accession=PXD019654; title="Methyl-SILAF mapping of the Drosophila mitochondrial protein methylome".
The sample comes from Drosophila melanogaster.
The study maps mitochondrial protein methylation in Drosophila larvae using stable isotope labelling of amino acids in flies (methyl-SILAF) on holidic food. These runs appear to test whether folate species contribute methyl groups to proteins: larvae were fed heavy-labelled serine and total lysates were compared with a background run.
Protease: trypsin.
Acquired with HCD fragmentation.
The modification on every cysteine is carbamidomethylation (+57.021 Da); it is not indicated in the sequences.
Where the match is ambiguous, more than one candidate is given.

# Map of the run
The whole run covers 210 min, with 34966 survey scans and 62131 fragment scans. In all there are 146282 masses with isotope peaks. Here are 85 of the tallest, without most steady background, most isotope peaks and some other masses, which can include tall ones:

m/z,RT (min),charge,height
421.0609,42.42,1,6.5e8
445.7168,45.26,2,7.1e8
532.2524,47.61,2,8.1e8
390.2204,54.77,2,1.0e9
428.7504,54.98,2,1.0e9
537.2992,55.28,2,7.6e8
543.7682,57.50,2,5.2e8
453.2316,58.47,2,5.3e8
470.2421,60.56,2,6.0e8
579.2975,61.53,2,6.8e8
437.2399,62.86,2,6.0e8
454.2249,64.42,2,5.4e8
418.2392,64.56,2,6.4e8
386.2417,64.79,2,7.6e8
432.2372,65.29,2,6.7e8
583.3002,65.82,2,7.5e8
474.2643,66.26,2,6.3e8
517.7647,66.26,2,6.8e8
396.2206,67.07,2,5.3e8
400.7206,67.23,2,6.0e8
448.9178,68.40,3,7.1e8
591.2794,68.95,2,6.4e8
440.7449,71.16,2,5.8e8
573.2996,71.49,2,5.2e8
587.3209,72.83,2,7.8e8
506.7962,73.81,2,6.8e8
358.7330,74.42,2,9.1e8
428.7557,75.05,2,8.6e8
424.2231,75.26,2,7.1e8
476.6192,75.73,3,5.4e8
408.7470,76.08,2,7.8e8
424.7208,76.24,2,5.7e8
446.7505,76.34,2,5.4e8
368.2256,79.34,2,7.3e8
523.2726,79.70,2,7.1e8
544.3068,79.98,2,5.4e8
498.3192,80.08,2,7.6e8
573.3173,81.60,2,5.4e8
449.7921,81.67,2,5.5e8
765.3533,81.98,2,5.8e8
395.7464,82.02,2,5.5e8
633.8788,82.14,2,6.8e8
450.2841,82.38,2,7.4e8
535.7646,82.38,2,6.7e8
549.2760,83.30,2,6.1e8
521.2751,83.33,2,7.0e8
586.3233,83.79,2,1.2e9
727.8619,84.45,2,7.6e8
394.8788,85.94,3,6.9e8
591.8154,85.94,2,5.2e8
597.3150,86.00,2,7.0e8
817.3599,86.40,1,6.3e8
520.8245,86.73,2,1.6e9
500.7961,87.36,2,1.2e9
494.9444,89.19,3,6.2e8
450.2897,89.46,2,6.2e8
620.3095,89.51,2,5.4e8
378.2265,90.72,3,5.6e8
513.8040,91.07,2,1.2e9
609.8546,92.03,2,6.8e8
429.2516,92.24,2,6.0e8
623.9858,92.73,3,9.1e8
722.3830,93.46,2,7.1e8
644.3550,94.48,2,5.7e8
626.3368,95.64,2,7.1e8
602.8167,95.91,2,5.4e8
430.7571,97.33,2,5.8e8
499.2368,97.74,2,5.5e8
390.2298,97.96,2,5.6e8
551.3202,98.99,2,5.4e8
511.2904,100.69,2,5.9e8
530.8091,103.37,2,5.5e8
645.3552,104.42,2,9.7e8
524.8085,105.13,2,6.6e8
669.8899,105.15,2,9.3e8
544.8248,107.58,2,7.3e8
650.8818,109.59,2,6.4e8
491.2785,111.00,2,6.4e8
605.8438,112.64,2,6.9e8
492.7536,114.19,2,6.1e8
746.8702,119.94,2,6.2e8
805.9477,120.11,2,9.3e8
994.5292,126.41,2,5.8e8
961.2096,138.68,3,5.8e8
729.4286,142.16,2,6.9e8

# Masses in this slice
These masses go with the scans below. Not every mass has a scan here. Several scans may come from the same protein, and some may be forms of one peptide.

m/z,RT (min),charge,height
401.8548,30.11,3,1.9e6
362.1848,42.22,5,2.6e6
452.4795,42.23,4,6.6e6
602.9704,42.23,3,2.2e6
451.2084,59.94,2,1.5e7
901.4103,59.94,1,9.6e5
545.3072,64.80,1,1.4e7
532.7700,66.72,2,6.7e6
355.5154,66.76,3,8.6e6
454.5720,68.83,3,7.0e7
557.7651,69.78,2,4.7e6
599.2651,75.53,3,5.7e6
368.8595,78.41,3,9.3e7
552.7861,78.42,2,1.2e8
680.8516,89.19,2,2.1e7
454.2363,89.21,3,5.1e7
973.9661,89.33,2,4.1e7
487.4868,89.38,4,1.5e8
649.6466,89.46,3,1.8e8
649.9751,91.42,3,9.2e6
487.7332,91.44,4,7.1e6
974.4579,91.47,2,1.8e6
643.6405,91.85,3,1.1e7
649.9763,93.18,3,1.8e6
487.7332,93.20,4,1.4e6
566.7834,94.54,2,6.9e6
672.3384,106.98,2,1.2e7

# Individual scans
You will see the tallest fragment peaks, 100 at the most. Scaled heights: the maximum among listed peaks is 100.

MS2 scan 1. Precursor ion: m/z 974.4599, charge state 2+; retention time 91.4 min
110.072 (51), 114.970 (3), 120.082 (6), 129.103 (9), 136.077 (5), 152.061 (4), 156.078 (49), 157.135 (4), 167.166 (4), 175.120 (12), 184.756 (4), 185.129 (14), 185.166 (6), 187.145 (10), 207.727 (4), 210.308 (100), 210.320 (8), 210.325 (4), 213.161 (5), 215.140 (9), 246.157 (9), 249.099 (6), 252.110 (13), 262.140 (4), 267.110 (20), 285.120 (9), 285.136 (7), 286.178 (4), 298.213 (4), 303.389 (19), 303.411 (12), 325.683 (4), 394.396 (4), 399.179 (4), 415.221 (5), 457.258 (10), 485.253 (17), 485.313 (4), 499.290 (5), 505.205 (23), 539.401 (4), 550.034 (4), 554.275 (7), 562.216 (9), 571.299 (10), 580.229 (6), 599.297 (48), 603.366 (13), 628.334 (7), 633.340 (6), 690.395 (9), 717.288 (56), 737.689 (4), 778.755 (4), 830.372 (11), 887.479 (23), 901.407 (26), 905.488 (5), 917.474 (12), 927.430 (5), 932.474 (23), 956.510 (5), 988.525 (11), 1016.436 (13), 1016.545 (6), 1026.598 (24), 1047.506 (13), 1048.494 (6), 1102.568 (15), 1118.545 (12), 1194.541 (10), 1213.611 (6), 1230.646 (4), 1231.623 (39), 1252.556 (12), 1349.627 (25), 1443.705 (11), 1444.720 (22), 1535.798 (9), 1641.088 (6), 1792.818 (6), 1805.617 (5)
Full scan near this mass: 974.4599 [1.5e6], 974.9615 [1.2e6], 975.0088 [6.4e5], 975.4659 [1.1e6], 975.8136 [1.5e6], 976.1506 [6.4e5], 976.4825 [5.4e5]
Annotation: {"y1 +H": 156.08, "y2 +E": 285.12, "y4 +GY": 505.21, "y6 +PD": 717.29, "y7 +L": 830.37, "y8 +A": 901.41, "y9 +N(+0.98)": 1016.44, "y11 +HV": 1252.56, "y12 +P": 1349.63, "b4": 485.25, "b5 +N": 599.30, "b8 +PHV": 932.47, "b9 +N(+0.98)": 1047.51, "b10 +A": 1118.55, "b11 +L": 1231.62, "b13 +PD": 1443.71, "b16 +GYE": 1792.82, "y2-H2O": 267.11, "b11-H2O": 1213.61, "a4": 457.26, "a5": 571.30, "internal AL-CO": 157.14, "internal AL": 185.13, "internal HN": 252.11, "internal FH": 285.14, "internal FHN": 399.18, "internal PDGYE": 562.22, "internal PHVN(+0.98)AL": 633.34, "imm(H)": 110.07, "imm(F)": 120.08, "imm(Y)": 136.08}
Peptide: SLFHNPHVN(+0.98)ALPDGYEH
Confidence in the match: 0.99
Other possibilities: -
Protein: Levy, isoform A (levy, Q9W1N3)

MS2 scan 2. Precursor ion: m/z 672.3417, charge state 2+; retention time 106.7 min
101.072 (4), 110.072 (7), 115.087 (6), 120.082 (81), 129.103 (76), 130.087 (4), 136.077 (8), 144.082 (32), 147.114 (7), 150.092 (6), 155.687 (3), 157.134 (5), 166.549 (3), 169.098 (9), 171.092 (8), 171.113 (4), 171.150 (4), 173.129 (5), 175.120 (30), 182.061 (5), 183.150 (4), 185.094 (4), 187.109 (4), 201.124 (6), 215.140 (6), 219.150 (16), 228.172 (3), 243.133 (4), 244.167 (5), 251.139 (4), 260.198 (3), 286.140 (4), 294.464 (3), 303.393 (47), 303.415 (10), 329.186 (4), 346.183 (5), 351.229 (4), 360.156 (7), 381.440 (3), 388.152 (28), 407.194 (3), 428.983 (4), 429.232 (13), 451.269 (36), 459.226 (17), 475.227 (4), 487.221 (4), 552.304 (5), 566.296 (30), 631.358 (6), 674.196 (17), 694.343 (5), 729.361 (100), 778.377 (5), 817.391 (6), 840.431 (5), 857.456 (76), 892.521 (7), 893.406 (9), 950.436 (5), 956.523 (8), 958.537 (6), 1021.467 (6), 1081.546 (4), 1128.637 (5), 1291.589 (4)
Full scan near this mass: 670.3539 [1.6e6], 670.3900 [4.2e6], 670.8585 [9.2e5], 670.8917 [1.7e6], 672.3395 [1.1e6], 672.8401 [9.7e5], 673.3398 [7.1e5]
Annotation: {"y1 +R": 175.12, "y3 +YL": 451.27, "y4 +D": 566.30, "y5 +Y": 729.36, "y6 +K": 857.46, "y6 2+": 429.23, "y7 +V": 956.52, "y8 2+ +F": 552.30, "b3 +(-17.03)-QEF": 388.15, "b4 +V": 487.22, "b6 +KY": 778.38, "b7 +D": 893.41, "y6-NH3": 840.43, "a3": 360.16, "a4": 459.23, "internal VK": 228.17, "internal KYD": 407.19, "imm(Q)": 101.07, "imm(F)": 120.08, "imm(Y)": 136.08}
Peptide: (-17.03)-QEFVKYDYLR
Confidence in the match: 0.99
Other possibilities: -
Protein: Levy, isoform A (levy, Q9W1N3)

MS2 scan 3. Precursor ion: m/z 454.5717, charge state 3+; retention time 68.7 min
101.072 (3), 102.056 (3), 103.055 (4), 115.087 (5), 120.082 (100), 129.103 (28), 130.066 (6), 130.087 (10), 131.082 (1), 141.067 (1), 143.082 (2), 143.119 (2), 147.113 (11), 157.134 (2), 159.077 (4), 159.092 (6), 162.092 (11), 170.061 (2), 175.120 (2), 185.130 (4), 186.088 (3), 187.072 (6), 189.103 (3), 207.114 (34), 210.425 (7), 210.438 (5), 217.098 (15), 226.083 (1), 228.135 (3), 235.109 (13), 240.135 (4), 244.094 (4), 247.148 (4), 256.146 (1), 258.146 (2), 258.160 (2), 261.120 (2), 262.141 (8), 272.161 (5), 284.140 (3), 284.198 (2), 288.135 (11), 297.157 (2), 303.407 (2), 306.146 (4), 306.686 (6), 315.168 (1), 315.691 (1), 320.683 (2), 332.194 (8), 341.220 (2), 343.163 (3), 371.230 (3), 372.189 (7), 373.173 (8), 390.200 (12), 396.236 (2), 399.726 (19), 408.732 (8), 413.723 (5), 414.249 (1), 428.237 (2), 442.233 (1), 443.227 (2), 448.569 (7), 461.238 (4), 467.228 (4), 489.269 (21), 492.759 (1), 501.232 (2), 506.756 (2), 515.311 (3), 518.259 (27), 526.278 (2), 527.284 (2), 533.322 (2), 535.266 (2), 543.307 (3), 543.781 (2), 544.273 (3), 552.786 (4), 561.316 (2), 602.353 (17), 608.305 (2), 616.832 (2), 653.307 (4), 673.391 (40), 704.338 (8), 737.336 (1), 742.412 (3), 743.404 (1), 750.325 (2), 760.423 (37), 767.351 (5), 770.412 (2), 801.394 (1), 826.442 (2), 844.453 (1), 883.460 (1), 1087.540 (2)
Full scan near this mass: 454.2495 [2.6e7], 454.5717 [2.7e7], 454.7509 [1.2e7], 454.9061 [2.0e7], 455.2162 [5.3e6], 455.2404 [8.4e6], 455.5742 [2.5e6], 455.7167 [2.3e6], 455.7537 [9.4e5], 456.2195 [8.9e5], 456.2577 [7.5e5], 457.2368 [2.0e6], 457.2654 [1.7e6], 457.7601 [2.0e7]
Annotation: {"y1 +K": 147.11, "y3 +GQ": 332.19, "y4 +E": 461.24, "y5 +G": 518.26, "y6 +W": 704.34, "y7 +P": 801.39, "y9 2+ +RF": 552.79, "y10 2+ +K": 616.83, "b2 +EK": 258.15, "b3 +R": 414.25, "b4 +F": 561.32, "b6 +PW": 844.45, "b9 +GEG": 1087.54, "b9 2+": 544.27, "b10 2+ +Q": 608.31, "y1-H2O": 129.10, "y1-NH3": 130.09, "y3-NH3": 315.17, "y4-H2O": 443.23, "y5-NH3": 501.23, "y9-H2O 2+": 543.78, "b2-H2O": 240.14, "b3-H2O": 396.24, "b4-H2O": 543.31, "b5-H2O 2+": 320.68, "b6-H2O": 826.44, "b6-H2O 2+": 413.72, "b7-H2O": 883.46, "b7-H2O 2+": 442.23, "b8-H2O 2+": 506.76, "b9-H2O 2+": 535.27, "a1": 102.06, "a4": 533.32, "p-H2O 3+": 448.57, "internal GEG-H2O": 226.08, "internal GEG": 244.09, "imm(Q)": 101.07, "imm(F)": 120.08, "imm(W)": 159.09}
Peptide: EKRFPWGEGQK
Confidence in the match: 0.99
Other possibilities: -
Protein: Levy, isoform A (levy, Q9W1N3)

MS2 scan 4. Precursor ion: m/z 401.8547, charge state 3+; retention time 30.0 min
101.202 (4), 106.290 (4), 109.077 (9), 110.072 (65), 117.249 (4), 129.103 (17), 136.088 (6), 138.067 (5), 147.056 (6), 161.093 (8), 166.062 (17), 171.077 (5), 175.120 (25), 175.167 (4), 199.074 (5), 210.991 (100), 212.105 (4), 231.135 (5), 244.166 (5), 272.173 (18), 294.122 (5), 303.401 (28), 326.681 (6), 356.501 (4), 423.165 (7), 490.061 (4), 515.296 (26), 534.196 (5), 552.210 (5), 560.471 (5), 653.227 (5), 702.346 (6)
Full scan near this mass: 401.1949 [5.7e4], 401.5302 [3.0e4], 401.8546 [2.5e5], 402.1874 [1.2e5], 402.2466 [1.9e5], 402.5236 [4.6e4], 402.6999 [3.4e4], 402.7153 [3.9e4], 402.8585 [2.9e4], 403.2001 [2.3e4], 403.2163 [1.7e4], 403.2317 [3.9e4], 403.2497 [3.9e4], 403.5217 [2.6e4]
Annotation: {"y1 +R": 175.12, "y2 +P": 272.17, "y4 +DK": 515.30, "y5 2+ +H": 326.68, "b1 +(+27.99)-H": 166.06, "b2 +Q": 294.12, "b3 +E": 423.17, "b4 +E": 552.21, "b4-H2O": 534.20, "a1": 138.07, "imm(H)": 110.07}
Peptide: (+27.99)-HQEEHDKPR
Confidence in the match: 0.90
Other possibilities: -
Protein: Levy, isoform A (levy, Q9W1N3)

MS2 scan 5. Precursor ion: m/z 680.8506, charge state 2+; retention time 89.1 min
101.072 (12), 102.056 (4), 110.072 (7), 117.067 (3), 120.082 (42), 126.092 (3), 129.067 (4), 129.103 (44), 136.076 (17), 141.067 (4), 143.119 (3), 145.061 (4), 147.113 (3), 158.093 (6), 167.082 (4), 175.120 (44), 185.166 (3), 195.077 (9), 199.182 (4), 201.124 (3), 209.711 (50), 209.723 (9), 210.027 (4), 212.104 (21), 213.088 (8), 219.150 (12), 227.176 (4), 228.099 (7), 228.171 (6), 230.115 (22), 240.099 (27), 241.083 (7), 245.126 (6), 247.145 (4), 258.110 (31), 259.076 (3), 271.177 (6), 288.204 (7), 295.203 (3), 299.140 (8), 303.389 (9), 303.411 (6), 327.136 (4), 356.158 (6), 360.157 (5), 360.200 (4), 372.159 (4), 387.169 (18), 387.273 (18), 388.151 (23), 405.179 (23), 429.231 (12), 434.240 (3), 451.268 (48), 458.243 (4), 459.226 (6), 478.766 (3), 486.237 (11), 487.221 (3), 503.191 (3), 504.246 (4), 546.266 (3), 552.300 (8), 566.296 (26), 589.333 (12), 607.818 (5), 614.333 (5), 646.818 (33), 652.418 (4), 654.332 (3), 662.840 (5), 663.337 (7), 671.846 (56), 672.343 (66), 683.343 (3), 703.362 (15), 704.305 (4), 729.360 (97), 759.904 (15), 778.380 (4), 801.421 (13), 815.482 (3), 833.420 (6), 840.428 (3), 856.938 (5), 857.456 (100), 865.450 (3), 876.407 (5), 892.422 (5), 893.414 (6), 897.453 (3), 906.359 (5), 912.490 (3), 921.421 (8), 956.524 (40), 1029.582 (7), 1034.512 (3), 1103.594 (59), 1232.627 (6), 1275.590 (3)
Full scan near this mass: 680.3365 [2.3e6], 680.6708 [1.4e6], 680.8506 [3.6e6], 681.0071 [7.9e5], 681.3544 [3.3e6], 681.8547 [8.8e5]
Against scan 2, the neutral mass is about 17.02 Da heavier. Shared peaks include scan 2's y1, y3, y4, y5, y6, y6 2+, y7 and y8 2+. Shifted by that mass: that scan's b3 to 405.18, b4 to 504.25.
Annotation: {"y1 +R": 175.12, "y2 +L": 288.20, "y3 +Y": 451.27, "y4 +D": 566.30, "y5 +Y": 729.36, "y6 +K": 857.46, "y6 2+": 429.23, "y7 +V": 956.52, "y7 2+": 478.77, "y8 +F": 1103.59, "y8 2+": 552.30, "y9 +E": 1232.63, "b2 +QE": 258.11, "b3 +F": 405.18, "b4 +V": 504.25, "y1-NH3": 158.09, "y2-NH3": 271.18, "y3-NH3": 434.24, "y6-NH3": 840.43, "y9-H2O 2+": 607.82, "b2-H2O": 240.10, "b2-NH3": 241.08, "b3-H2O": 387.17, "b3-NH3": 388.15, "b4-H2O": 486.24, "b4-NH3": 487.22, "b5-H2O": 614.33, "b6-NH3": 778.38, "b7-H2O": 892.42, "b7-NH3": 893.41, "a1": 101.07, "a2": 230.12, "p-H2O 2+": 671.85, "p-NH3 2+": 672.34, "internal FV-CO": 219.15, "internal VK": 228.17, "internal FV": 247.15, "imm(E)": 102.06, "imm(F)": 120.08, "imm(Y)": 136.08}
Peptide: QEFVKYDYLR
Confidence in the match: 0.99
Other possibilities: -
Protein: Levy, isoform A (levy, Q9W1N3)

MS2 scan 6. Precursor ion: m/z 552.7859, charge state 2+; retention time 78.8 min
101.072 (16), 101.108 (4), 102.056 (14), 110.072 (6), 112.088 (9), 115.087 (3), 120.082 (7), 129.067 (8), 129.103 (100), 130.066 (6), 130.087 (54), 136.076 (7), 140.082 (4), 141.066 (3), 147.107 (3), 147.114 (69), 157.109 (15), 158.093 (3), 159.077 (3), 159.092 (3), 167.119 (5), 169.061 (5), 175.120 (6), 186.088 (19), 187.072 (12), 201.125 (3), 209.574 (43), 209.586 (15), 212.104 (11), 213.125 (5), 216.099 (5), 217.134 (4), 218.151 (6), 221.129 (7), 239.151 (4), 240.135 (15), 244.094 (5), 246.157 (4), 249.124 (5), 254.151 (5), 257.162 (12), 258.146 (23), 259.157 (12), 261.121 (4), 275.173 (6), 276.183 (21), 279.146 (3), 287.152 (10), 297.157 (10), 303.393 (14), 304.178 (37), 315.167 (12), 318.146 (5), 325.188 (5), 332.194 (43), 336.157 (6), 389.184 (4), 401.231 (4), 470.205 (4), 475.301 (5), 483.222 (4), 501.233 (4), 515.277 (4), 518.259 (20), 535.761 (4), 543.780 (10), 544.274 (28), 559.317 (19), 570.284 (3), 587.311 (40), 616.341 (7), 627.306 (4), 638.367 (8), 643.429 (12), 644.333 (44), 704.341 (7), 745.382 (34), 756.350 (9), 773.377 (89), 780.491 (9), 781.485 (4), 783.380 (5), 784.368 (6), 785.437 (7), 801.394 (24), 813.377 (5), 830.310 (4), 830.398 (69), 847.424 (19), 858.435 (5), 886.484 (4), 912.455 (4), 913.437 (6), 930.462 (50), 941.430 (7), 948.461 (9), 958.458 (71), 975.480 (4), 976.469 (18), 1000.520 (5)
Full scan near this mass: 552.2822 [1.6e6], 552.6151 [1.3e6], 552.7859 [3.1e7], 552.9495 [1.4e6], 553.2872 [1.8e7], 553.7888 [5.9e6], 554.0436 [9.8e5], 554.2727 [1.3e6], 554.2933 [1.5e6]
Against scan 3, this peptide measures about 257.14 Da lighter. Recurring here: scan 3's y1, y3, y5, y6 and y7. Moved by the same mass: that scan's b4 to 304.18 (b2 here), b6 to 587.31 (b4 here), b9 to 830.40 (b7 here).
Annotation: {"y1 +K": 147.11, "y2 +Q": 275.17, "y3 +G": 332.19, "y5 +GE": 518.26, "y6 +W": 704.34, "y7 +P": 801.39, "y8 +F": 948.46, "b2 +RF": 304.18, "b3 +P": 401.23, "b4 +W": 587.31, "b5 +G": 644.33, "b6 +E": 773.38, "b7 +G": 830.40, "b8 +Q": 958.46, "y1-H2O": 129.10, "y1-NH3": 130.09, "y2-H2O": 257.16, "y2-NH3": 258.15, "y3-NH3": 315.17, "y5-NH3": 501.23, "y7-H2O": 783.38, "y7-NH3": 784.37, "b2-NH3": 287.15, "b4-NH3": 570.28, "b5-NH3": 627.31, "b6-NH3": 756.35, "b7-NH3": 813.38, "b8-NH3": 941.43, "a2": 276.18, "a4": 559.32, "a5": 616.34, "a6": 745.38, "a8": 930.46, "p-H2O 2+": 543.78, "p-NH3 2+": 544.27, "internal GQ-CO": 158.09, "internal GE-CO": 159.08, "internal GE-H2O": 169.06, "internal GQ": 186.09, "internal GE": 187.07, "internal GEG": 244.09, "internal PWGE": 470.21, "imm(Q)": 101.07, "imm(K)": 101.11, "imm(E)": 102.06, "imm(R-NH3)": 112.09, "imm(F)": 120.08, "imm(W)": 159.09}
Peptide: RFPWGEGQK
Confidence in the match: 0.99
Other possibilities: -
Protein: Levy, isoform A (levy, Q9W1N3)

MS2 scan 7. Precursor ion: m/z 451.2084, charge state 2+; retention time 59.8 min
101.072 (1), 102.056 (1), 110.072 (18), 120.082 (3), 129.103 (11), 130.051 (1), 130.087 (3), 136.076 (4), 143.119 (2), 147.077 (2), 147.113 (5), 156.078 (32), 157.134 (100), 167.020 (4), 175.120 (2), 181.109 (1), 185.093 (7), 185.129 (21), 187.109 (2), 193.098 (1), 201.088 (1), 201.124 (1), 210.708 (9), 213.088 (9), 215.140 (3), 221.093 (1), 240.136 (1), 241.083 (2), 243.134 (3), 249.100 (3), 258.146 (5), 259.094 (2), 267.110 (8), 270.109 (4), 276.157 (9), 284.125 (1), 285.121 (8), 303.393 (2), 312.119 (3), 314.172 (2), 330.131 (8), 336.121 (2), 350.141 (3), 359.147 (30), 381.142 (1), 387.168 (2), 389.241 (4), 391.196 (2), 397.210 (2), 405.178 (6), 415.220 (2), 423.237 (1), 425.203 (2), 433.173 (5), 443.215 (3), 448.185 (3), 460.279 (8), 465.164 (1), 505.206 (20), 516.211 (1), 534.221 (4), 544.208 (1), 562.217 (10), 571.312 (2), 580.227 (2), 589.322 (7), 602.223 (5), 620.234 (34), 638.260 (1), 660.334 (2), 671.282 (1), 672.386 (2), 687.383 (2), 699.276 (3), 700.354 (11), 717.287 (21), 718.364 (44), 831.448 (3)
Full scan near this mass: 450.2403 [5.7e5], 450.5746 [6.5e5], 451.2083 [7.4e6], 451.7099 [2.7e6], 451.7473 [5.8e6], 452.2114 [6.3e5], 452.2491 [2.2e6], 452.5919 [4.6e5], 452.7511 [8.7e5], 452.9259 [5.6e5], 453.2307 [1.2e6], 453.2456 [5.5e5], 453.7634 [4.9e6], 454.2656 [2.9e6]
Relative to scan 1, this peptide measures about 1046.50 Da lighter. Shared peaks include scan 1's y1, y2, y4 and y6. Shifted by that mass: that scan's b13 to 397.21 (b4 here).
Annotation: {"y1 +H": 156.08, "y2 +E": 285.12, "y3 +Y": 448.19, "y4 +G": 505.21, "y5 +D": 620.23, "y6 +P": 717.29, "y6 2+": 359.15, "b2 +AL": 185.13, "b4 +PD": 397.21, "y2-H2O": 267.11, "y5-H2O": 602.22, "y6-H2O": 699.28, "y6-H2O 2+": 350.14, "a2": 157.13, "internal PD-CO": 185.09, "internal GY-CO": 193.10, "internal PD": 213.09, "internal GY": 221.09, "internal PDG": 270.11, "internal DGY": 336.12, "internal PDGY": 433.17, "internal DGYE": 465.16, "internal PDGYE": 562.22, "imm(E)": 102.06, "imm(H)": 110.07, "imm(Y)": 136.08}
Peptide: ALPDGYEH
Confidence in the match: 0.99
Other possibilities: -
Protein: Levy, isoform A (levy, Q9W1N3)

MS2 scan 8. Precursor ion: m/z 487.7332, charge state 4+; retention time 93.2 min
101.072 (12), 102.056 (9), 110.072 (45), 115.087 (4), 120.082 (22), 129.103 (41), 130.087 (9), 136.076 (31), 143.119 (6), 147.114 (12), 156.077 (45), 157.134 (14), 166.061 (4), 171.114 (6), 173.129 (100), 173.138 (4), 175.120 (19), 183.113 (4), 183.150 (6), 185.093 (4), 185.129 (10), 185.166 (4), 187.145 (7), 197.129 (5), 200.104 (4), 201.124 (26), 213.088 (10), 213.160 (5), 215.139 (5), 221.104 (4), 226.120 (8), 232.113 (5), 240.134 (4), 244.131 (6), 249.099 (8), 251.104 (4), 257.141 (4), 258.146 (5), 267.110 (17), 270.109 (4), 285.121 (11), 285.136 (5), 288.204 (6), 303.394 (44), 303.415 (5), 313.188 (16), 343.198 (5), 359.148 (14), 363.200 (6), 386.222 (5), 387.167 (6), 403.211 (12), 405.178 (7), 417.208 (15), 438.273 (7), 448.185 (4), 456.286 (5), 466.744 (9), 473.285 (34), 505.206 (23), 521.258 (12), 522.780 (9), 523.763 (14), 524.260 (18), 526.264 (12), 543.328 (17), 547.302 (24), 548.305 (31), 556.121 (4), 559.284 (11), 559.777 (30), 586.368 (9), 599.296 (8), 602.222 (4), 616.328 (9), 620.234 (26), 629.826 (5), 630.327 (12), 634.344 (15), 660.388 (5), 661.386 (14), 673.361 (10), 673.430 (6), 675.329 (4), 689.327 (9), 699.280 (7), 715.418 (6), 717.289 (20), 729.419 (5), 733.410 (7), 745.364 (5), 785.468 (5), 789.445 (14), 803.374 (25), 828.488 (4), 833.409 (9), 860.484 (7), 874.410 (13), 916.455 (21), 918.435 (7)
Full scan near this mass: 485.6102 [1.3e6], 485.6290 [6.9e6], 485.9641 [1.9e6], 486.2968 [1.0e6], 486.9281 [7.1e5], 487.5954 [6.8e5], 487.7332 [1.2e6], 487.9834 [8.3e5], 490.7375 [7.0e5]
The same neutral mass as scan 1, at another charge, but 2 min later. The peaks in common include that scan's b5, y1, y2, y4 and y6.
Annotation: {"y1 +H": 156.08, "y2 +E": 285.12, "y3 +Y": 448.19, "y4 +G": 505.21, "y5 +D": 620.23, "y6 +P": 717.29, "y6 2+": 359.15, "b2 +SL": 201.12, "b5 +FHN": 599.30, "b7 +PH": 833.41, "b7 2+": 417.21, "b8 2+ +V": 466.74, "b9 2+ +N(+0.98)": 524.26, "b10 2+ +A": 559.78, "y2-H2O": 267.11, "y5-H2O": 602.22, "y6-H2O": 699.28, "b2-H2O": 183.11, "a2": 173.13, "internal PDG": 270.11, "imm(E)": 102.06, "imm(H)": 110.07, "imm(F)": 120.08, "imm(Y)": 136.08}
Peptide: SLFHNPHVN(+0.98)ALPDGYEH
Confidence in the match: 0.90
Other possibilities: -
Protein: Levy, isoform A (levy, Q9W1N3)

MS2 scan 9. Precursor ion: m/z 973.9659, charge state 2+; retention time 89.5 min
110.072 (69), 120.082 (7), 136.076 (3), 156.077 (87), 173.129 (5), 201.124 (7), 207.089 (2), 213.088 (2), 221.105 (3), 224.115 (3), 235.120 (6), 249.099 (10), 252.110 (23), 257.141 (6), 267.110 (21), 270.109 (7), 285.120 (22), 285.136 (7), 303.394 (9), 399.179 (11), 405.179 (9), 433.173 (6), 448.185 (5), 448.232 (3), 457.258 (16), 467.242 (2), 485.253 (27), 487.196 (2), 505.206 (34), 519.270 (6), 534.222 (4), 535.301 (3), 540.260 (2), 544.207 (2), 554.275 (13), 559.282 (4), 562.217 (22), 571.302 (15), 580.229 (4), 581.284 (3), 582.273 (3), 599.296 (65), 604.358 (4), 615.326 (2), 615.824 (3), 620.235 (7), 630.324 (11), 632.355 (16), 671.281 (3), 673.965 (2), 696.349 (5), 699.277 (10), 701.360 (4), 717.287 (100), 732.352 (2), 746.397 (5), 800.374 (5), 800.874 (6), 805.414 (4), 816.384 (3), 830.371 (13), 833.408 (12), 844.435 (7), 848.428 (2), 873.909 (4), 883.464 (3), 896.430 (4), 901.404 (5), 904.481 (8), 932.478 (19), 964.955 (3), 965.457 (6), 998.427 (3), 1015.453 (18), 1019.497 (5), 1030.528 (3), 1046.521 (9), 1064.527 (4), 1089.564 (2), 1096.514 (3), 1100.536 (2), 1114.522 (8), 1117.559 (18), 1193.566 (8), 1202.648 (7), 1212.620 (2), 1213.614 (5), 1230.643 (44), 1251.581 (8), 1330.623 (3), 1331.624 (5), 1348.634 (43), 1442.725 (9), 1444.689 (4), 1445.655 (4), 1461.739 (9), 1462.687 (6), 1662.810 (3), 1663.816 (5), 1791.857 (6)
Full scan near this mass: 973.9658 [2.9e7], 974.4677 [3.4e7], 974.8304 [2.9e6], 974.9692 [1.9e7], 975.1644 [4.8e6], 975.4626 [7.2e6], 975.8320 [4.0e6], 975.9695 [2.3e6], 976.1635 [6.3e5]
Relative to scan 8, this peptide measures about 0.99 Da lighter. Recurring here: scan 8's b5, b7, y1, y2, y3, y4, y5 and y6. Shifted by that mass, divided by the ion's charge: scan 8's b10 2+ to 559.28.
Annotation: {"y1 +H": 156.08, "y2 +E": 285.12, "y3 +Y": 448.19, "y4 +G": 505.21, "y5 +D": 620.24, "y6 +P": 717.29, "y7 +L": 830.37, "y8 +A": 901.40, "y9 +N": 1015.45, "y10 +V": 1114.52, "y11 +H": 1251.58, "y12 +P": 1348.63, "y13 +N": 1462.69, "y14 2+ +H": 800.37, "y15 2+ +F": 873.91, "b2 +SL": 201.12, "b4 +FH": 485.25, "b5 +N": 599.30, "b6 +P": 696.35, "b7 +H": 833.41, "b8 +V": 932.48, "b9 +N": 1046.52, "b10 +A": 1117.56, "b10 2+": 559.28, "b11 +L": 1230.64, "b11 2+": 615.82, "b13 +PD": 1442.73, "b15 +GY": 1662.81, "b16 +E": 1791.86, "b16 2+": 896.43, "y2-H2O": 267.11, "y4-H2O": 487.20, "y6-H2O": 699.28, "y9-NH3": 998.43, "y10-H2O": 1096.51, "y12-H2O": 1330.62, "y13-NH3": 1445.66, "b4-H2O": 467.24, "b5-H2O": 581.28, "b5-NH3": 582.27, "b7-NH3": 816.38, "b10-NH3": 1100.54, "b11-NH3": 1213.61, "a2": 173.13, "a4": 457.26, "a5": 571.30, "a7": 805.41, "a8": 904.48, "a10": 1089.56, "a11": 1202.65, "p-H2O 2+": 964.96, "p-NH3 2+": 965.46, "internal PD": 213.09, "internal HN-CO": 224.12, "internal PH": 235.12, "internal HN": 252.11, "internal FH-CO": 257.14, "internal PDG": 270.11, "internal FH": 285.14, "internal FHN": 399.18, "internal PDGY": 433.17, "internal NPHV": 448.23, "internal PHVNA": 519.27, "internal PDGYE": 562.22, "internal PHVNAL": 632.36, "imm(H)": 110.07, "imm(F)": 120.08, "imm(Y)": 136.08, "y14 2+ isotope": 800.87, "y12-H2O isotope": 1331.62, "b15 isotope": 1663.82}
Peptide: SLFHNPHVNALPDGYEH
Confidence in the match: 0.99
Other possibilities: -
Protein: Levy, isoform A (levy, Q9W1N3)

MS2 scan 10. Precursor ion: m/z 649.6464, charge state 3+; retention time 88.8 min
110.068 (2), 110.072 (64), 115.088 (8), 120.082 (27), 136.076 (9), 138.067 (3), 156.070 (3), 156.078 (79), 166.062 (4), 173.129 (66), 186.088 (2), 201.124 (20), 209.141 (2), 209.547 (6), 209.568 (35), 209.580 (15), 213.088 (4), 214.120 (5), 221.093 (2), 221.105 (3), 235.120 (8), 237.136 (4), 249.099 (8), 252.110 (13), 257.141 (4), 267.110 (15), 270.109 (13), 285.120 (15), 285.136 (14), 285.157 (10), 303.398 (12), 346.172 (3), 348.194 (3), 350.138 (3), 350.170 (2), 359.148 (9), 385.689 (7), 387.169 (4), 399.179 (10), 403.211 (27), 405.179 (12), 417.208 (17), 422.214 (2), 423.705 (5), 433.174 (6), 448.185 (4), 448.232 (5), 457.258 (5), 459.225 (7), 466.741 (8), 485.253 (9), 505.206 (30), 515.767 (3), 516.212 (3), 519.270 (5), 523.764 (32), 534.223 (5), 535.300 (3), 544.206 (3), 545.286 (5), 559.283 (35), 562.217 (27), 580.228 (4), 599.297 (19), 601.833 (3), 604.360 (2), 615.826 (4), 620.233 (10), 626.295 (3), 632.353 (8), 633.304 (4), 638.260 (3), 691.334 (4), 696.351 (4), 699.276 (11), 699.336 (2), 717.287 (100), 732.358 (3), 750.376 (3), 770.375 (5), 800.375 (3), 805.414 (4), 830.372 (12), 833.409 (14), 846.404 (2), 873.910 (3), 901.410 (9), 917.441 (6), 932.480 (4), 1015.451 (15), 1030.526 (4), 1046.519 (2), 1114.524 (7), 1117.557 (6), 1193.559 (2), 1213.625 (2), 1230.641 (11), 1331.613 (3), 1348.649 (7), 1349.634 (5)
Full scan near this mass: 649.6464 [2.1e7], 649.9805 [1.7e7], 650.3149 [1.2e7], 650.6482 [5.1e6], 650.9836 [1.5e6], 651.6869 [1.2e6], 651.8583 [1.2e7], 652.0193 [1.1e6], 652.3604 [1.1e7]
Same neutral mass as scan 9, at another charge. Shared peaks include that scan's y5, y6, y7, y8, y9, y10, y14 2+ and y15 2+.
Annotation: {"y1 +H": 156.08, "y2 +E": 285.12, "y3 +Y": 448.19, "y4 +G": 505.21, "y5 +D": 620.23, "y6 +P": 717.29, "y6 2+": 359.15, "y7 +L": 830.37, "y8 +A": 901.41, "y9 +N": 1015.45, "y10 +V": 1114.52, "y11 2+ +H": 626.30, "y14 2+ +HNP": 800.38, "y15 2+ +F": 873.91, "b2 +SL": 201.12, "b3 +F": 348.19, "b4 +H": 485.25, "b5 +N": 599.30, "b6 +P": 696.35, "b7 +H": 833.41, "b7 2+": 417.21, "b8 +V": 932.48, "b8 2+": 466.74, "b9 +N": 1046.52, "b9 2+": 523.76, "b10 +A": 1117.56, "b10 2+": 559.28, "b11 +L": 1230.64, "b11 2+": 615.83, "b14 2+ +PDG": 750.38, "y1-H2O": 138.07, "y2-H2O": 267.11, "y6-H2O": 699.28, "y12-NH3": 1331.61, "b11-NH3": 1213.63, "a2": 173.13, "a4": 457.26, "a7": 805.41, "internal NA": 186.09, "internal HV-CO": 209.14, "internal PD": 213.09, "internal VN": 214.12, "internal GY": 221.09, "internal PH": 235.12, "internal HV": 237.14, "internal HN": 252.11, "internal FH-CO": 257.14, "internal PDG": 270.11, "internal FH": 285.14, "internal VNA": 285.16, "internal GYE": 350.14, "internal FHN": 399.18, "internal HVNA": 422.21, "internal PDGY": 433.17, "internal NPHV": 448.23, "internal PHVNA": 519.27, "internal PDGYE": 562.22, "internal PHVNAL": 632.35, "imm(H)": 110.07, "imm(F)": 120.08, "imm(Y)": 136.08}
Peptide: SLFHNPHVNALPDGYEH
Confidence in the match: 0.99
Other possibilities: -
Protein: Levy, isoform A (levy, Q9W1N3)

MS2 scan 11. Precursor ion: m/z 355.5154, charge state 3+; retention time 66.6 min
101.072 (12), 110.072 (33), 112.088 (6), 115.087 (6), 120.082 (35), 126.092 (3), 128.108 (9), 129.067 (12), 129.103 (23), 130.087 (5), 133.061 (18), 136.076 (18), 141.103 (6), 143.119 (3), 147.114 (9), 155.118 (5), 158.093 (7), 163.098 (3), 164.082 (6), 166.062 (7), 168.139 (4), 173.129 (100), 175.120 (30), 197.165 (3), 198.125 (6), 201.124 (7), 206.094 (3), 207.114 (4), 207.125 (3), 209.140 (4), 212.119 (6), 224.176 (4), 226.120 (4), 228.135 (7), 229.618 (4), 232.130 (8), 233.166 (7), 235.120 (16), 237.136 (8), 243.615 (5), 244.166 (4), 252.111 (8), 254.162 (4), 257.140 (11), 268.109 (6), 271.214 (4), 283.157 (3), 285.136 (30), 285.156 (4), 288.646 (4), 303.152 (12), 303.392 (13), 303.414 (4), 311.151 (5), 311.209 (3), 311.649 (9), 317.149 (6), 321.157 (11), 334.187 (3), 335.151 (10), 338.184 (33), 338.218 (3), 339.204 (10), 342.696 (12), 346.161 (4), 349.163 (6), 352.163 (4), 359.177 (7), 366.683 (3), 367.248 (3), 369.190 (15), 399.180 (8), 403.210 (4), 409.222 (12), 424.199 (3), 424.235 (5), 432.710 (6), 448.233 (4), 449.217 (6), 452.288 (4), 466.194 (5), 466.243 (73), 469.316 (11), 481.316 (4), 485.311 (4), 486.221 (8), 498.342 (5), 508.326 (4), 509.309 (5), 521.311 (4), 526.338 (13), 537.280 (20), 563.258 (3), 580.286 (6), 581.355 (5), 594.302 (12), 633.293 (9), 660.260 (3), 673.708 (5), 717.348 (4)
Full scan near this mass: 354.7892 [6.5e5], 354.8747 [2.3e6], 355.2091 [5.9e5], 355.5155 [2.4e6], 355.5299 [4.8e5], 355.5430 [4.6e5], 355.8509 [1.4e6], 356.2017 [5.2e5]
Relative to scan 9, this peptide measures about 882.39 Da lighter. The peaks in common include that scan's b2. Shifted by that mass: that scan's y9 to 133.06 (y1 here), y10 to 232.13 (y2 here), y11 to 369.19 (y3 here), y12 to 466.24 (y4 here), y13 to 580.29 (y5 here).
Annotation: {"y1 +N": 133.06, "y2 +V": 232.13, "y3 +H": 369.19, "y4 +P": 466.24, "y5 +N": 580.29, "y6 +H": 717.35, "y6 2+": 359.18, "y7 2+ +F": 432.71, "b2 +SL": 201.12, "y3-NH3": 352.16, "y4-H2O": 448.23, "y4-NH3": 449.22, "y5-NH3": 563.26, "y7-NH3 2+": 424.20, "a2": 173.13, "internal PHV": 334.19, "internal HNP": 349.16, "internal FHN": 399.18, "internal HNPH": 486.22, "imm(H)": 110.07, "imm(F)": 120.08}
Peptide: SLFHNPHVN
Confidence in the match: 0.99
Other possibilities: -
Protein: Levy, isoform A (levy, Q9W1N3)

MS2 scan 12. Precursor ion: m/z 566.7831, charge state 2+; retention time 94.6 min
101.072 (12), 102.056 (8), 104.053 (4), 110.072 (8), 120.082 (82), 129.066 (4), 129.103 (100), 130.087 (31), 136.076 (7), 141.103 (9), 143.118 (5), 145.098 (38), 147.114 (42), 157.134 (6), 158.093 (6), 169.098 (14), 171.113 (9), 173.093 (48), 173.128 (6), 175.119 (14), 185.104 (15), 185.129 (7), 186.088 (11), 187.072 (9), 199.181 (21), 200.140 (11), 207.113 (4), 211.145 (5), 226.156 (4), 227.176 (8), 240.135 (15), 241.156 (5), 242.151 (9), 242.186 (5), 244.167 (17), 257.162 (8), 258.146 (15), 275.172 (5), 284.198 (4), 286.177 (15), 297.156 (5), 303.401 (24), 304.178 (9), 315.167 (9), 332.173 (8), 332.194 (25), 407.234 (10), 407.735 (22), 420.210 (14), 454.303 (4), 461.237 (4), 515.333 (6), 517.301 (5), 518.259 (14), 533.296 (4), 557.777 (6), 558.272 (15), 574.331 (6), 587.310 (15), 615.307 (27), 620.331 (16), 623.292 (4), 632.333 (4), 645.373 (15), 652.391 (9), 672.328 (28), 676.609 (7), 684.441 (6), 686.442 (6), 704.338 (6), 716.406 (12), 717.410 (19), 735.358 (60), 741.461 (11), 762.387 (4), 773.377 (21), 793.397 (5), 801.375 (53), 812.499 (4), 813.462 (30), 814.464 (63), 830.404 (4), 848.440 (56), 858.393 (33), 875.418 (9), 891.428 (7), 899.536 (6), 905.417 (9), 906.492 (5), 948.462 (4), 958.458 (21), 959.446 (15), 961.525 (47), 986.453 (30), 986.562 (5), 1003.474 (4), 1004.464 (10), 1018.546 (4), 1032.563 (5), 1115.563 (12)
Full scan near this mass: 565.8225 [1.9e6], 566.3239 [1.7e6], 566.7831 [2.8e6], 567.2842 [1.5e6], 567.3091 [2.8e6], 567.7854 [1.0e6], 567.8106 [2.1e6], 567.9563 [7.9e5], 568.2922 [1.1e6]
Compared with scan 6, this peptide measures about 27.99 Da heavier. The peaks in common include scan 6's y1, y2, y3, y5, y6 and y8. Shifted by that mass: that scan's b2 to 332.17, b4 to 615.31, b5 to 672.33, b6 to 801.38, b7 to 858.39.
Annotation: {"y1 +K": 147.11, "y2 +Q": 275.17, "y3 +G": 332.19, "y4 +E": 461.24, "y5 +G": 518.26, "y6 +W": 704.34, "y8 +FP": 948.46, "b1 +(+27.99)-R": 185.10, "b2 +F": 332.17, "b4 +PW": 615.31, "b5 +G": 672.33, "b6 +E": 801.38, "b7 +G": 858.39, "b8 +Q": 986.45, "y1-H2O": 129.10, "y1-NH3": 130.09, "y2-H2O": 257.16, "y2-NH3": 258.15, "y3-NH3": 315.17, "a2": 304.18, "a4": 587.31, "a6": 773.38, "a7": 830.40, "a8": 958.46, "p-H2O 2+": 557.78, "p-NH3 2+": 558.27, "imm(Q)": 101.07, "imm(E)": 102.06, "imm(F)": 120.08}
Peptide: (+27.99)-RFPWGEGQK
Confidence in the match: 0.85
Other possibilities: -
Protein: Levy, isoform A (levy, Q9W1N3)

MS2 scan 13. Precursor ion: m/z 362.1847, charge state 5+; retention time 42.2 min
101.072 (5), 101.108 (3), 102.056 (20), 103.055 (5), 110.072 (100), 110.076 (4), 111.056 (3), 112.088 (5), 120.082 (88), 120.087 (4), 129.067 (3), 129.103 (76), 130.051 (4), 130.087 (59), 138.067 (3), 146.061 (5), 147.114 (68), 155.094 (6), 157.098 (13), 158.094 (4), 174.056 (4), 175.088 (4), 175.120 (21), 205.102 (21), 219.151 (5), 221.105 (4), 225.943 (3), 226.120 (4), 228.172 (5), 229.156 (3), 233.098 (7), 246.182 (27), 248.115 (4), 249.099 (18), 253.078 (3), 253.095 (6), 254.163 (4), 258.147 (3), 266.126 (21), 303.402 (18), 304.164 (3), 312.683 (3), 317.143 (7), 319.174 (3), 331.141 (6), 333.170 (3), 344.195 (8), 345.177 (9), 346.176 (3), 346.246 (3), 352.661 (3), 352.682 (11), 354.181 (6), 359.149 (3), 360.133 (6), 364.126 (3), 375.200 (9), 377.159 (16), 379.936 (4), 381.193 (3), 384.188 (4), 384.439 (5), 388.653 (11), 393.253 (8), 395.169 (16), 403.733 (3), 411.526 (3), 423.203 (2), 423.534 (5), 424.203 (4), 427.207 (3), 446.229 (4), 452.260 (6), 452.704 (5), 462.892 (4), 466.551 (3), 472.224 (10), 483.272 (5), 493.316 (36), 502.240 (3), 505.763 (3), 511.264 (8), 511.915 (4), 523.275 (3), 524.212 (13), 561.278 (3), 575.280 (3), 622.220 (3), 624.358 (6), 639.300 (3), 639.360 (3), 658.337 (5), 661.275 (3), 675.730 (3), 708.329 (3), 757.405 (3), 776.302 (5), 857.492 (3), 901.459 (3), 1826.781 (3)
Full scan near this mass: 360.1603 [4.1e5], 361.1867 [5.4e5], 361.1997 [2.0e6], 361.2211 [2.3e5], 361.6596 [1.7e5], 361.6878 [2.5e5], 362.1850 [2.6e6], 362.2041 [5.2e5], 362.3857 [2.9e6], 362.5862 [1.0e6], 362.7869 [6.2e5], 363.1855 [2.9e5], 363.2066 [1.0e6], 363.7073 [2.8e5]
Annotation: {"y1 +K": 147.11, "y2 +V": 246.18, "y3 +F": 393.25, "y6 2+ +RQE": 403.73, "y7 2+ +P": 452.26, "b2 +HQ": 266.13, "b3 +E": 395.17, "b4 +E": 524.21, "b5 +H": 661.28, "b5 2+": 331.14, "b6 +D": 776.30, "b6 2+": 388.65, "b7 2+ +K": 452.70, "b11 3+": 472.22, "y1-H2O": 129.10, "y1-NH3": 130.09, "y2-H2O": 228.17, "y2-NH3": 229.16, "b2-H2O": 248.12, "b2-NH3": 249.10, "b3-H2O": 377.16, "internal HD": 253.10, "internal PR": 254.16, "internal HDK": 381.19, "internal PRQE": 511.26, "internal RQEF": 561.28, "internal PRQEF": 658.34, "internal PRQEFV": 757.41, "imm(Q)": 101.07, "imm(K)": 101.11, "imm(E)": 102.06, "imm(H)": 110.07, "imm(R-NH3)": 112.09, "imm(F)": 120.08}
Peptide: HQEEHDKPRQEFVK
Confidence in the match: 0.99
Other possibilities: -
Protein: Levy, isoform A (levy, Q9W1N3)

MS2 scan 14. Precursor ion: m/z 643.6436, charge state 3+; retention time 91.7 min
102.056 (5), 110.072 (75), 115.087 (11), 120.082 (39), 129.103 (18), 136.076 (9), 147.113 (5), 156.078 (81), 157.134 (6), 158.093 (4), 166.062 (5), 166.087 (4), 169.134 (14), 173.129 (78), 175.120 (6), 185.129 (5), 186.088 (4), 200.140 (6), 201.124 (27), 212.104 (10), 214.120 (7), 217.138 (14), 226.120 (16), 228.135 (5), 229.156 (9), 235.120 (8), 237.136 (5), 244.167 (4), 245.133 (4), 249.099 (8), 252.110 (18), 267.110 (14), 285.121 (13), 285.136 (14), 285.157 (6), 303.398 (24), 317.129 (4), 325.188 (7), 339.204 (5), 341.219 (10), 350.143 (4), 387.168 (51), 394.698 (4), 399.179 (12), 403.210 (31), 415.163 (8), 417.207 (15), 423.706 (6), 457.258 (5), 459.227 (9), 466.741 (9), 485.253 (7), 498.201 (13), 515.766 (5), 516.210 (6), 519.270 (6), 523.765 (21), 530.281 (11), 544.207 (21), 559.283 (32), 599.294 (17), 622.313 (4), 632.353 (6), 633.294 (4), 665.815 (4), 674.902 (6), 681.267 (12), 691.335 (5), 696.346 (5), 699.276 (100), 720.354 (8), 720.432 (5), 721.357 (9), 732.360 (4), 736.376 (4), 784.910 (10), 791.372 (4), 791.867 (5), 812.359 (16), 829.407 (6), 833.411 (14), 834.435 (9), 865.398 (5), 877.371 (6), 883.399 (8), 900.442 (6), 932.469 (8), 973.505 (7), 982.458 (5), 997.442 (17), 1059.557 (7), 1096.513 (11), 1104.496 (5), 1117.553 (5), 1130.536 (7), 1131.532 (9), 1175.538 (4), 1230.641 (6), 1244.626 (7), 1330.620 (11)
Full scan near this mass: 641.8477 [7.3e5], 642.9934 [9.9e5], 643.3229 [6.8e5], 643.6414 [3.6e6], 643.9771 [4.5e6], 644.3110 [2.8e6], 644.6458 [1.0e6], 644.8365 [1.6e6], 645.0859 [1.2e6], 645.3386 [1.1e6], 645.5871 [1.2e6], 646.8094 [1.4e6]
Compared with scan 9, this peptide measures about 18.01 Da lighter. Recurring here: scan 9's b6, b7, b8, b10, b10 2+, b11, y1 and y2. Shifted by that mass: scan 9's y6 to 699.28, y7 to 812.36, y8 to 883.40, y9 to 997.44, y10 to 1096.51.
Annotation: {"y1 +H": 156.08, "y2 +E": 285.12, "y6": 699.28, "y6 2+": 350.14, "y7 +L": 812.36, "y8 +A": 883.40, "y9 +N": 997.44, "y10 +V": 1096.51, "y12 +PH": 1330.62, "y12 2+": 665.82, "y14 2+ +HN": 791.37, "b2 +SL": 201.12, "b4 +FH": 485.25, "b5 +N": 599.29, "b6 +P": 696.35, "b7 +H": 833.41, "b7 2+": 417.21, "b8 +V": 932.47, "b8 2+": 466.74, "b9 2+ +N": 523.77, "b10 +A": 1117.55, "b10 2+": 559.28, "b11 +L": 1230.64, "y2-H2O": 267.11, "y6-H2O": 681.27, "y8-H2O": 865.40, "b14-H2O 2+": 732.36, "a2": 173.13, "a4": 457.26, "internal AL-CO": 157.13, "internal NA-CO": 158.09, "internal AL": 185.13, "internal NA": 186.09, "internal NP": 212.10, "internal VN": 214.12, "internal PH": 235.12, "internal HV": 237.14, "internal HN": 252.11, "internal FH": 285.14, "internal VNA": 285.16, "internal FHN": 399.18, "internal PD(-18.01)GY": 415.16, "internal PHVNA": 519.27, "internal PD(-18.01)GYE": 544.21, "internal PHVNAL": 632.35, "imm(E)": 102.06, "imm(H)": 110.07, "imm(F)": 120.08, "imm(Y)": 136.08, "y14 2+ isotope": 791.87}
Peptide: SLFHNPHVNALPD(-18.01)GYEH
Confidence in the match: 0.75
Other possibilities: SLFHNPHVNALPDGYE(-18.01)H 0.10
These differ only in where the modification sits.
Protein: Levy, isoform A (levy, Q9W1N3)

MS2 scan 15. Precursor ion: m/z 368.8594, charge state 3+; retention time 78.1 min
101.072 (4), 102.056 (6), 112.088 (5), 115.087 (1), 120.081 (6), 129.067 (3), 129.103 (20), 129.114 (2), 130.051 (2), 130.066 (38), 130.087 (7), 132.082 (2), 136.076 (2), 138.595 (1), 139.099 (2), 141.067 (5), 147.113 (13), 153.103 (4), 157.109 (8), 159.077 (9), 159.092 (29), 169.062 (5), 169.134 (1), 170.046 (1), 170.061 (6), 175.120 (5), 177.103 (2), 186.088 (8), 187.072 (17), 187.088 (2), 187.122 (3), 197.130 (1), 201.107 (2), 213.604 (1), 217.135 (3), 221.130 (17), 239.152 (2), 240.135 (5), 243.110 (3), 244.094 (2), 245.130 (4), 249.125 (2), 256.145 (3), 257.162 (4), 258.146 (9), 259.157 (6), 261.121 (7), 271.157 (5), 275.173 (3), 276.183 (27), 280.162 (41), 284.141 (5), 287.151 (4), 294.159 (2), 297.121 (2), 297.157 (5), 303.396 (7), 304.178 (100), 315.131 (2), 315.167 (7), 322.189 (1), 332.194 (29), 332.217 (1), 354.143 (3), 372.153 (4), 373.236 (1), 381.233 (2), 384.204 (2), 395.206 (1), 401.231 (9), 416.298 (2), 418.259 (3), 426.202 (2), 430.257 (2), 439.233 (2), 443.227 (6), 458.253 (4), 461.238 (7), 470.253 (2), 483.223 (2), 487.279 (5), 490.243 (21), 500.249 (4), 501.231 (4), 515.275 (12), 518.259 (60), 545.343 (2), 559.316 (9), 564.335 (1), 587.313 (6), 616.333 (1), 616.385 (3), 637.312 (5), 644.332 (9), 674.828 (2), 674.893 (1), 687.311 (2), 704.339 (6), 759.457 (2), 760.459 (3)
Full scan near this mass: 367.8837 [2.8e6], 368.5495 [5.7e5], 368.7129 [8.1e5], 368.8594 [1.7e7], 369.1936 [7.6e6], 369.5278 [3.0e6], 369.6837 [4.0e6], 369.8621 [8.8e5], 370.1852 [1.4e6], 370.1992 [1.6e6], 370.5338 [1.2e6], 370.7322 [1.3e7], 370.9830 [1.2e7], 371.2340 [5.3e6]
The same neutral mass as scan 6, at another charge. Recurring here: that scan's b3, b4, b5, y1, y2, y3, y5 and y6.
Annotation: {"y1 +K": 147.11, "y2 +Q": 275.17, "y3 +G": 332.19, "y4 +E": 461.24, "y5 +G": 518.26, "y6 +W": 704.34, "b2 +RF": 304.18, "b3 +P": 401.23, "b4 +W": 587.31, "b4 2+": 294.16, "b5 +G": 644.33, "y1-H2O": 129.10, "y1-NH3": 130.09, "y2-H2O": 257.16, "y2-NH3": 258.15, "y3-NH3": 315.17, "y4-H2O": 443.23, "y5-H2O": 500.25, "y5-NH3": 501.23, "y6-NH3": 687.31, "b2-NH3": 287.15, "b3-NH3": 384.20, "a1": 129.11, "a2": 276.18, "a3": 373.24, "a4": 559.32, "internal GE-CO": 159.08, "internal GE-H2O": 169.06, "internal GQ": 186.09, "internal GE": 187.07, "internal FP-CO": 217.14, "internal GEG": 244.09, "internal FP": 245.13, "internal PW-CO": 256.15, "internal PW": 284.14, "internal EGQ-H2O": 297.12, "internal EGQ": 315.13, "internal GEGQ": 372.15, "imm(Q)": 101.07, "imm(E)": 102.06, "imm(R-NH3)": 112.09, "imm(F)": 120.08, "imm(W)": 159.09}
Peptide: RFPWGEGQK
Confidence in the match: 0.99
Other possibilities: -
Protein: Levy, isoform A (levy, Q9W1N3)

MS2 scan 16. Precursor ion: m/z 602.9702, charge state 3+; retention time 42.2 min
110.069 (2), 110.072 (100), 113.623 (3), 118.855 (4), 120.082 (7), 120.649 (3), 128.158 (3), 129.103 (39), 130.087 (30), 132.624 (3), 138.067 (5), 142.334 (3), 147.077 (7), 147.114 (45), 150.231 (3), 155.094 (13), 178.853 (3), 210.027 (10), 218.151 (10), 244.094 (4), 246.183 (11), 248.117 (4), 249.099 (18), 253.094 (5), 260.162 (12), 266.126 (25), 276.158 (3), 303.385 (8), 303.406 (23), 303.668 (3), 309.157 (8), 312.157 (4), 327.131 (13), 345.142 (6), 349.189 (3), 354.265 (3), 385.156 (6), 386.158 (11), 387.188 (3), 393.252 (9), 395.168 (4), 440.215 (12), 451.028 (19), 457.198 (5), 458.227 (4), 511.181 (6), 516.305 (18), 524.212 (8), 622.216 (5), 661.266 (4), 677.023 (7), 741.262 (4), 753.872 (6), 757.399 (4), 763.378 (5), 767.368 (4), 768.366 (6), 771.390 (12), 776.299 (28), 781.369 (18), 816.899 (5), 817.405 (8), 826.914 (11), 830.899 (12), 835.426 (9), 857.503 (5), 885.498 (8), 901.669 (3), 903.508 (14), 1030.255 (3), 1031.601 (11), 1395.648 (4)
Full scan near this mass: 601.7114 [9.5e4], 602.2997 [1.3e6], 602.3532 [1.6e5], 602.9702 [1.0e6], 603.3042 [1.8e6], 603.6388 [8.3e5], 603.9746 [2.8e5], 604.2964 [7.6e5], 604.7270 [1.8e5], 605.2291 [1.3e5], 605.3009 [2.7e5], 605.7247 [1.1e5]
The same neutral mass as scan 13, in a different charge state and at about the same time. The peaks in common include scan 13's b2, b3, b4, b5, b6, y1, y2 and y3.
Annotation: {"y1 +K": 147.11, "y2 +V": 246.18, "y3 +F": 393.25, "y7": 903.51, "y8 +K": 1031.60, "y8 2+": 516.31, "y12 2+": 771.39, "y13 2+ +Q": 835.43, "b2 +HQ": 266.13, "b3 +E": 395.17, "b4 +E": 524.21, "b5 +H": 661.27, "b6 +D": 776.30, "b12 2+": 781.37, "b13 2+ +V": 830.90, "y1-H2O": 129.10, "y1-NH3": 130.09, "y7-H2O": 885.50, "y13-NH3 2+": 826.91, "b2-H2O": 248.12, "b2-NH3": 249.10, "internal HD": 253.09, "internal EEHD": 511.18, "internal PRQEFV": 757.40, "imm(H)": 110.07, "imm(F)": 120.08}
Peptide: HQEEHDKPRQEFVK
Confidence in the match: 0.99
Other possibilities: -
Protein: Levy, isoform A (levy, Q9W1N3)

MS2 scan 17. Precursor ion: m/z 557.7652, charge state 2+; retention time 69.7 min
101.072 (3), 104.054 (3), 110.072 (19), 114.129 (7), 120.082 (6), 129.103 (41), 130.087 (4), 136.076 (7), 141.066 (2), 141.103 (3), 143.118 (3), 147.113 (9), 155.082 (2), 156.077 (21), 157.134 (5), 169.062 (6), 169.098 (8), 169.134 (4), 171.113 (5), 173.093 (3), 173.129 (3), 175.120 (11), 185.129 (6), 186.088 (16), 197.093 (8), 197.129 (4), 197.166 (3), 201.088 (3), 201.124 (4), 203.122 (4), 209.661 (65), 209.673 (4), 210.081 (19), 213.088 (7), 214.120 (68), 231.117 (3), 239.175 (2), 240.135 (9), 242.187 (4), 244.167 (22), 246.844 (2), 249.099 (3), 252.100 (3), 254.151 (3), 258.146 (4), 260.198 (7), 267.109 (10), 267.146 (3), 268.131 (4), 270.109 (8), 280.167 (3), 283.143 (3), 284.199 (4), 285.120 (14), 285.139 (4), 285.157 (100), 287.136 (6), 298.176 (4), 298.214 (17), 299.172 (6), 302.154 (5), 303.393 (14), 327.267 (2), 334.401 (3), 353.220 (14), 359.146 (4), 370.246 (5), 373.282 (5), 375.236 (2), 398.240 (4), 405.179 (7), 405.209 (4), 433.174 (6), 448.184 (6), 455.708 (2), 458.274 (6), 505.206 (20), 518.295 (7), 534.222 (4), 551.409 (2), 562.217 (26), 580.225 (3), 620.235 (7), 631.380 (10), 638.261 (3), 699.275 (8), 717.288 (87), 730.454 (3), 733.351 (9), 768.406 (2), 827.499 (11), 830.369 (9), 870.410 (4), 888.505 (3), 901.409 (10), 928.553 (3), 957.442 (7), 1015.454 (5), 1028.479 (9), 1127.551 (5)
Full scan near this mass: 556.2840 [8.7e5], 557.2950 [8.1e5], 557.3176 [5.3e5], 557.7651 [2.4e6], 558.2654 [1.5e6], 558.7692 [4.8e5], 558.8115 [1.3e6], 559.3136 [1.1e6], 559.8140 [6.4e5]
Compared with scan 7, this peptide measures about 213.11 Da heavier. Shared peaks include scan 7's y1, y2, y3, y4, y5, y6 and y6 2+. Shifted by that mass: that scan's b2 to 398.24 (b4 here).
Annotation: {"y1 +H": 156.08, "y2 +E": 285.12, "y3 +Y": 448.18, "y4 +G": 505.21, "y5 +D": 620.24, "y6 +P": 717.29, "y6 2+": 359.15, "y7 +L": 830.37, "y8 +A": 901.41, "y9 +N": 1015.45, "b2 +VN": 214.12, "b3 +A": 285.16, "b4 +L": 398.24, "y2-H2O": 267.11, "y6-H2O": 699.28, "b2-NH3": 197.09, "b3-H2O": 267.15, "b3-NH3": 268.13, "a4": 370.25, "internal AL-CO": 157.13, "internal AL": 185.13, "internal NA": 186.09, "internal PD": 213.09, "internal PDG": 270.11, "internal NAL": 299.17, "internal PDGY": 433.17, "internal PDGYE": 562.22, "imm(H)": 110.07, "imm(Y)": 136.08}
Peptide: VNALPDGYEH
Confidence in the match: 0.99
Other possibilities: -
Protein: Levy, isoform A (levy, Q9W1N3)

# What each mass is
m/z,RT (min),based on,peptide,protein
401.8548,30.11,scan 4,(+27.99)-HQEEHDKPR,levy
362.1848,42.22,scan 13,HQEEHDKPRQEFVK,levy
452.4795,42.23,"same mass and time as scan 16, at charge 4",HQEEHDKPRQEFVK,levy
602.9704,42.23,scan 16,HQEEHDKPRQEFVK,levy
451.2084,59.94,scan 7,ALPDGYEH,levy
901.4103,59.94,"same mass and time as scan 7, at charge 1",ALPDGYEH,levy
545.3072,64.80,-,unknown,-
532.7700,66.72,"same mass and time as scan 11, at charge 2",SLFHNPHVN,levy
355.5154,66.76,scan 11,SLFHNPHVN,levy
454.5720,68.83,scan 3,EKRFPWGEGQK,levy
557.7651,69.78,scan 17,VNALPDGYEH,levy
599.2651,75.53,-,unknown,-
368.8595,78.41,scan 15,RFPWGEGQK,levy
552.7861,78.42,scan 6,RFPWGEGQK,levy
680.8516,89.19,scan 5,QEFVKYDYLR,levy
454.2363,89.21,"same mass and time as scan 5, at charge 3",QEFVKYDYLR,levy
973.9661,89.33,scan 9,SLFHNPHVNALPDGYEH,levy
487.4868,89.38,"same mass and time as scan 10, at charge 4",SLFHNPHVNALPDGYEH,levy
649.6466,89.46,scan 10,SLFHNPHVNALPDGYEH,levy
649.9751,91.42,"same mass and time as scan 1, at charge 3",SLFHNPHVN(+0.98)ALPDGYEH,levy
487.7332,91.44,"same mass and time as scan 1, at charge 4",SLFHNPHVN(+0.98)ALPDGYEH,levy
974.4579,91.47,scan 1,SLFHNPHVN(+0.98)ALPDGYEH,levy
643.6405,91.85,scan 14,SLFHNPHVNALPD(-18.01)GYEH (site uncertain),levy
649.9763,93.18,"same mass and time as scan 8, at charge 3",SLFHNPHVN(+0.98)ALPDGYEH,levy
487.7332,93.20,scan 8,SLFHNPHVN(+0.98)ALPDGYEH,levy
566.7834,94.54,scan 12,(+27.99)-RFPWGEGQK,levy
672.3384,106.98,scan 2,(-17.03)-QEFVKYDYLR,levy

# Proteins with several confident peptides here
- Scans 1, 2, 3, 4, 5, 6, 7, 8, 9, 10, 11, 12, 13, 14, 15, 16 and 17: 9 peptides of Levy, isoform A (levy, Q9W1N3). These scans cover residues 61-79 and 82-109 of its 109 residues.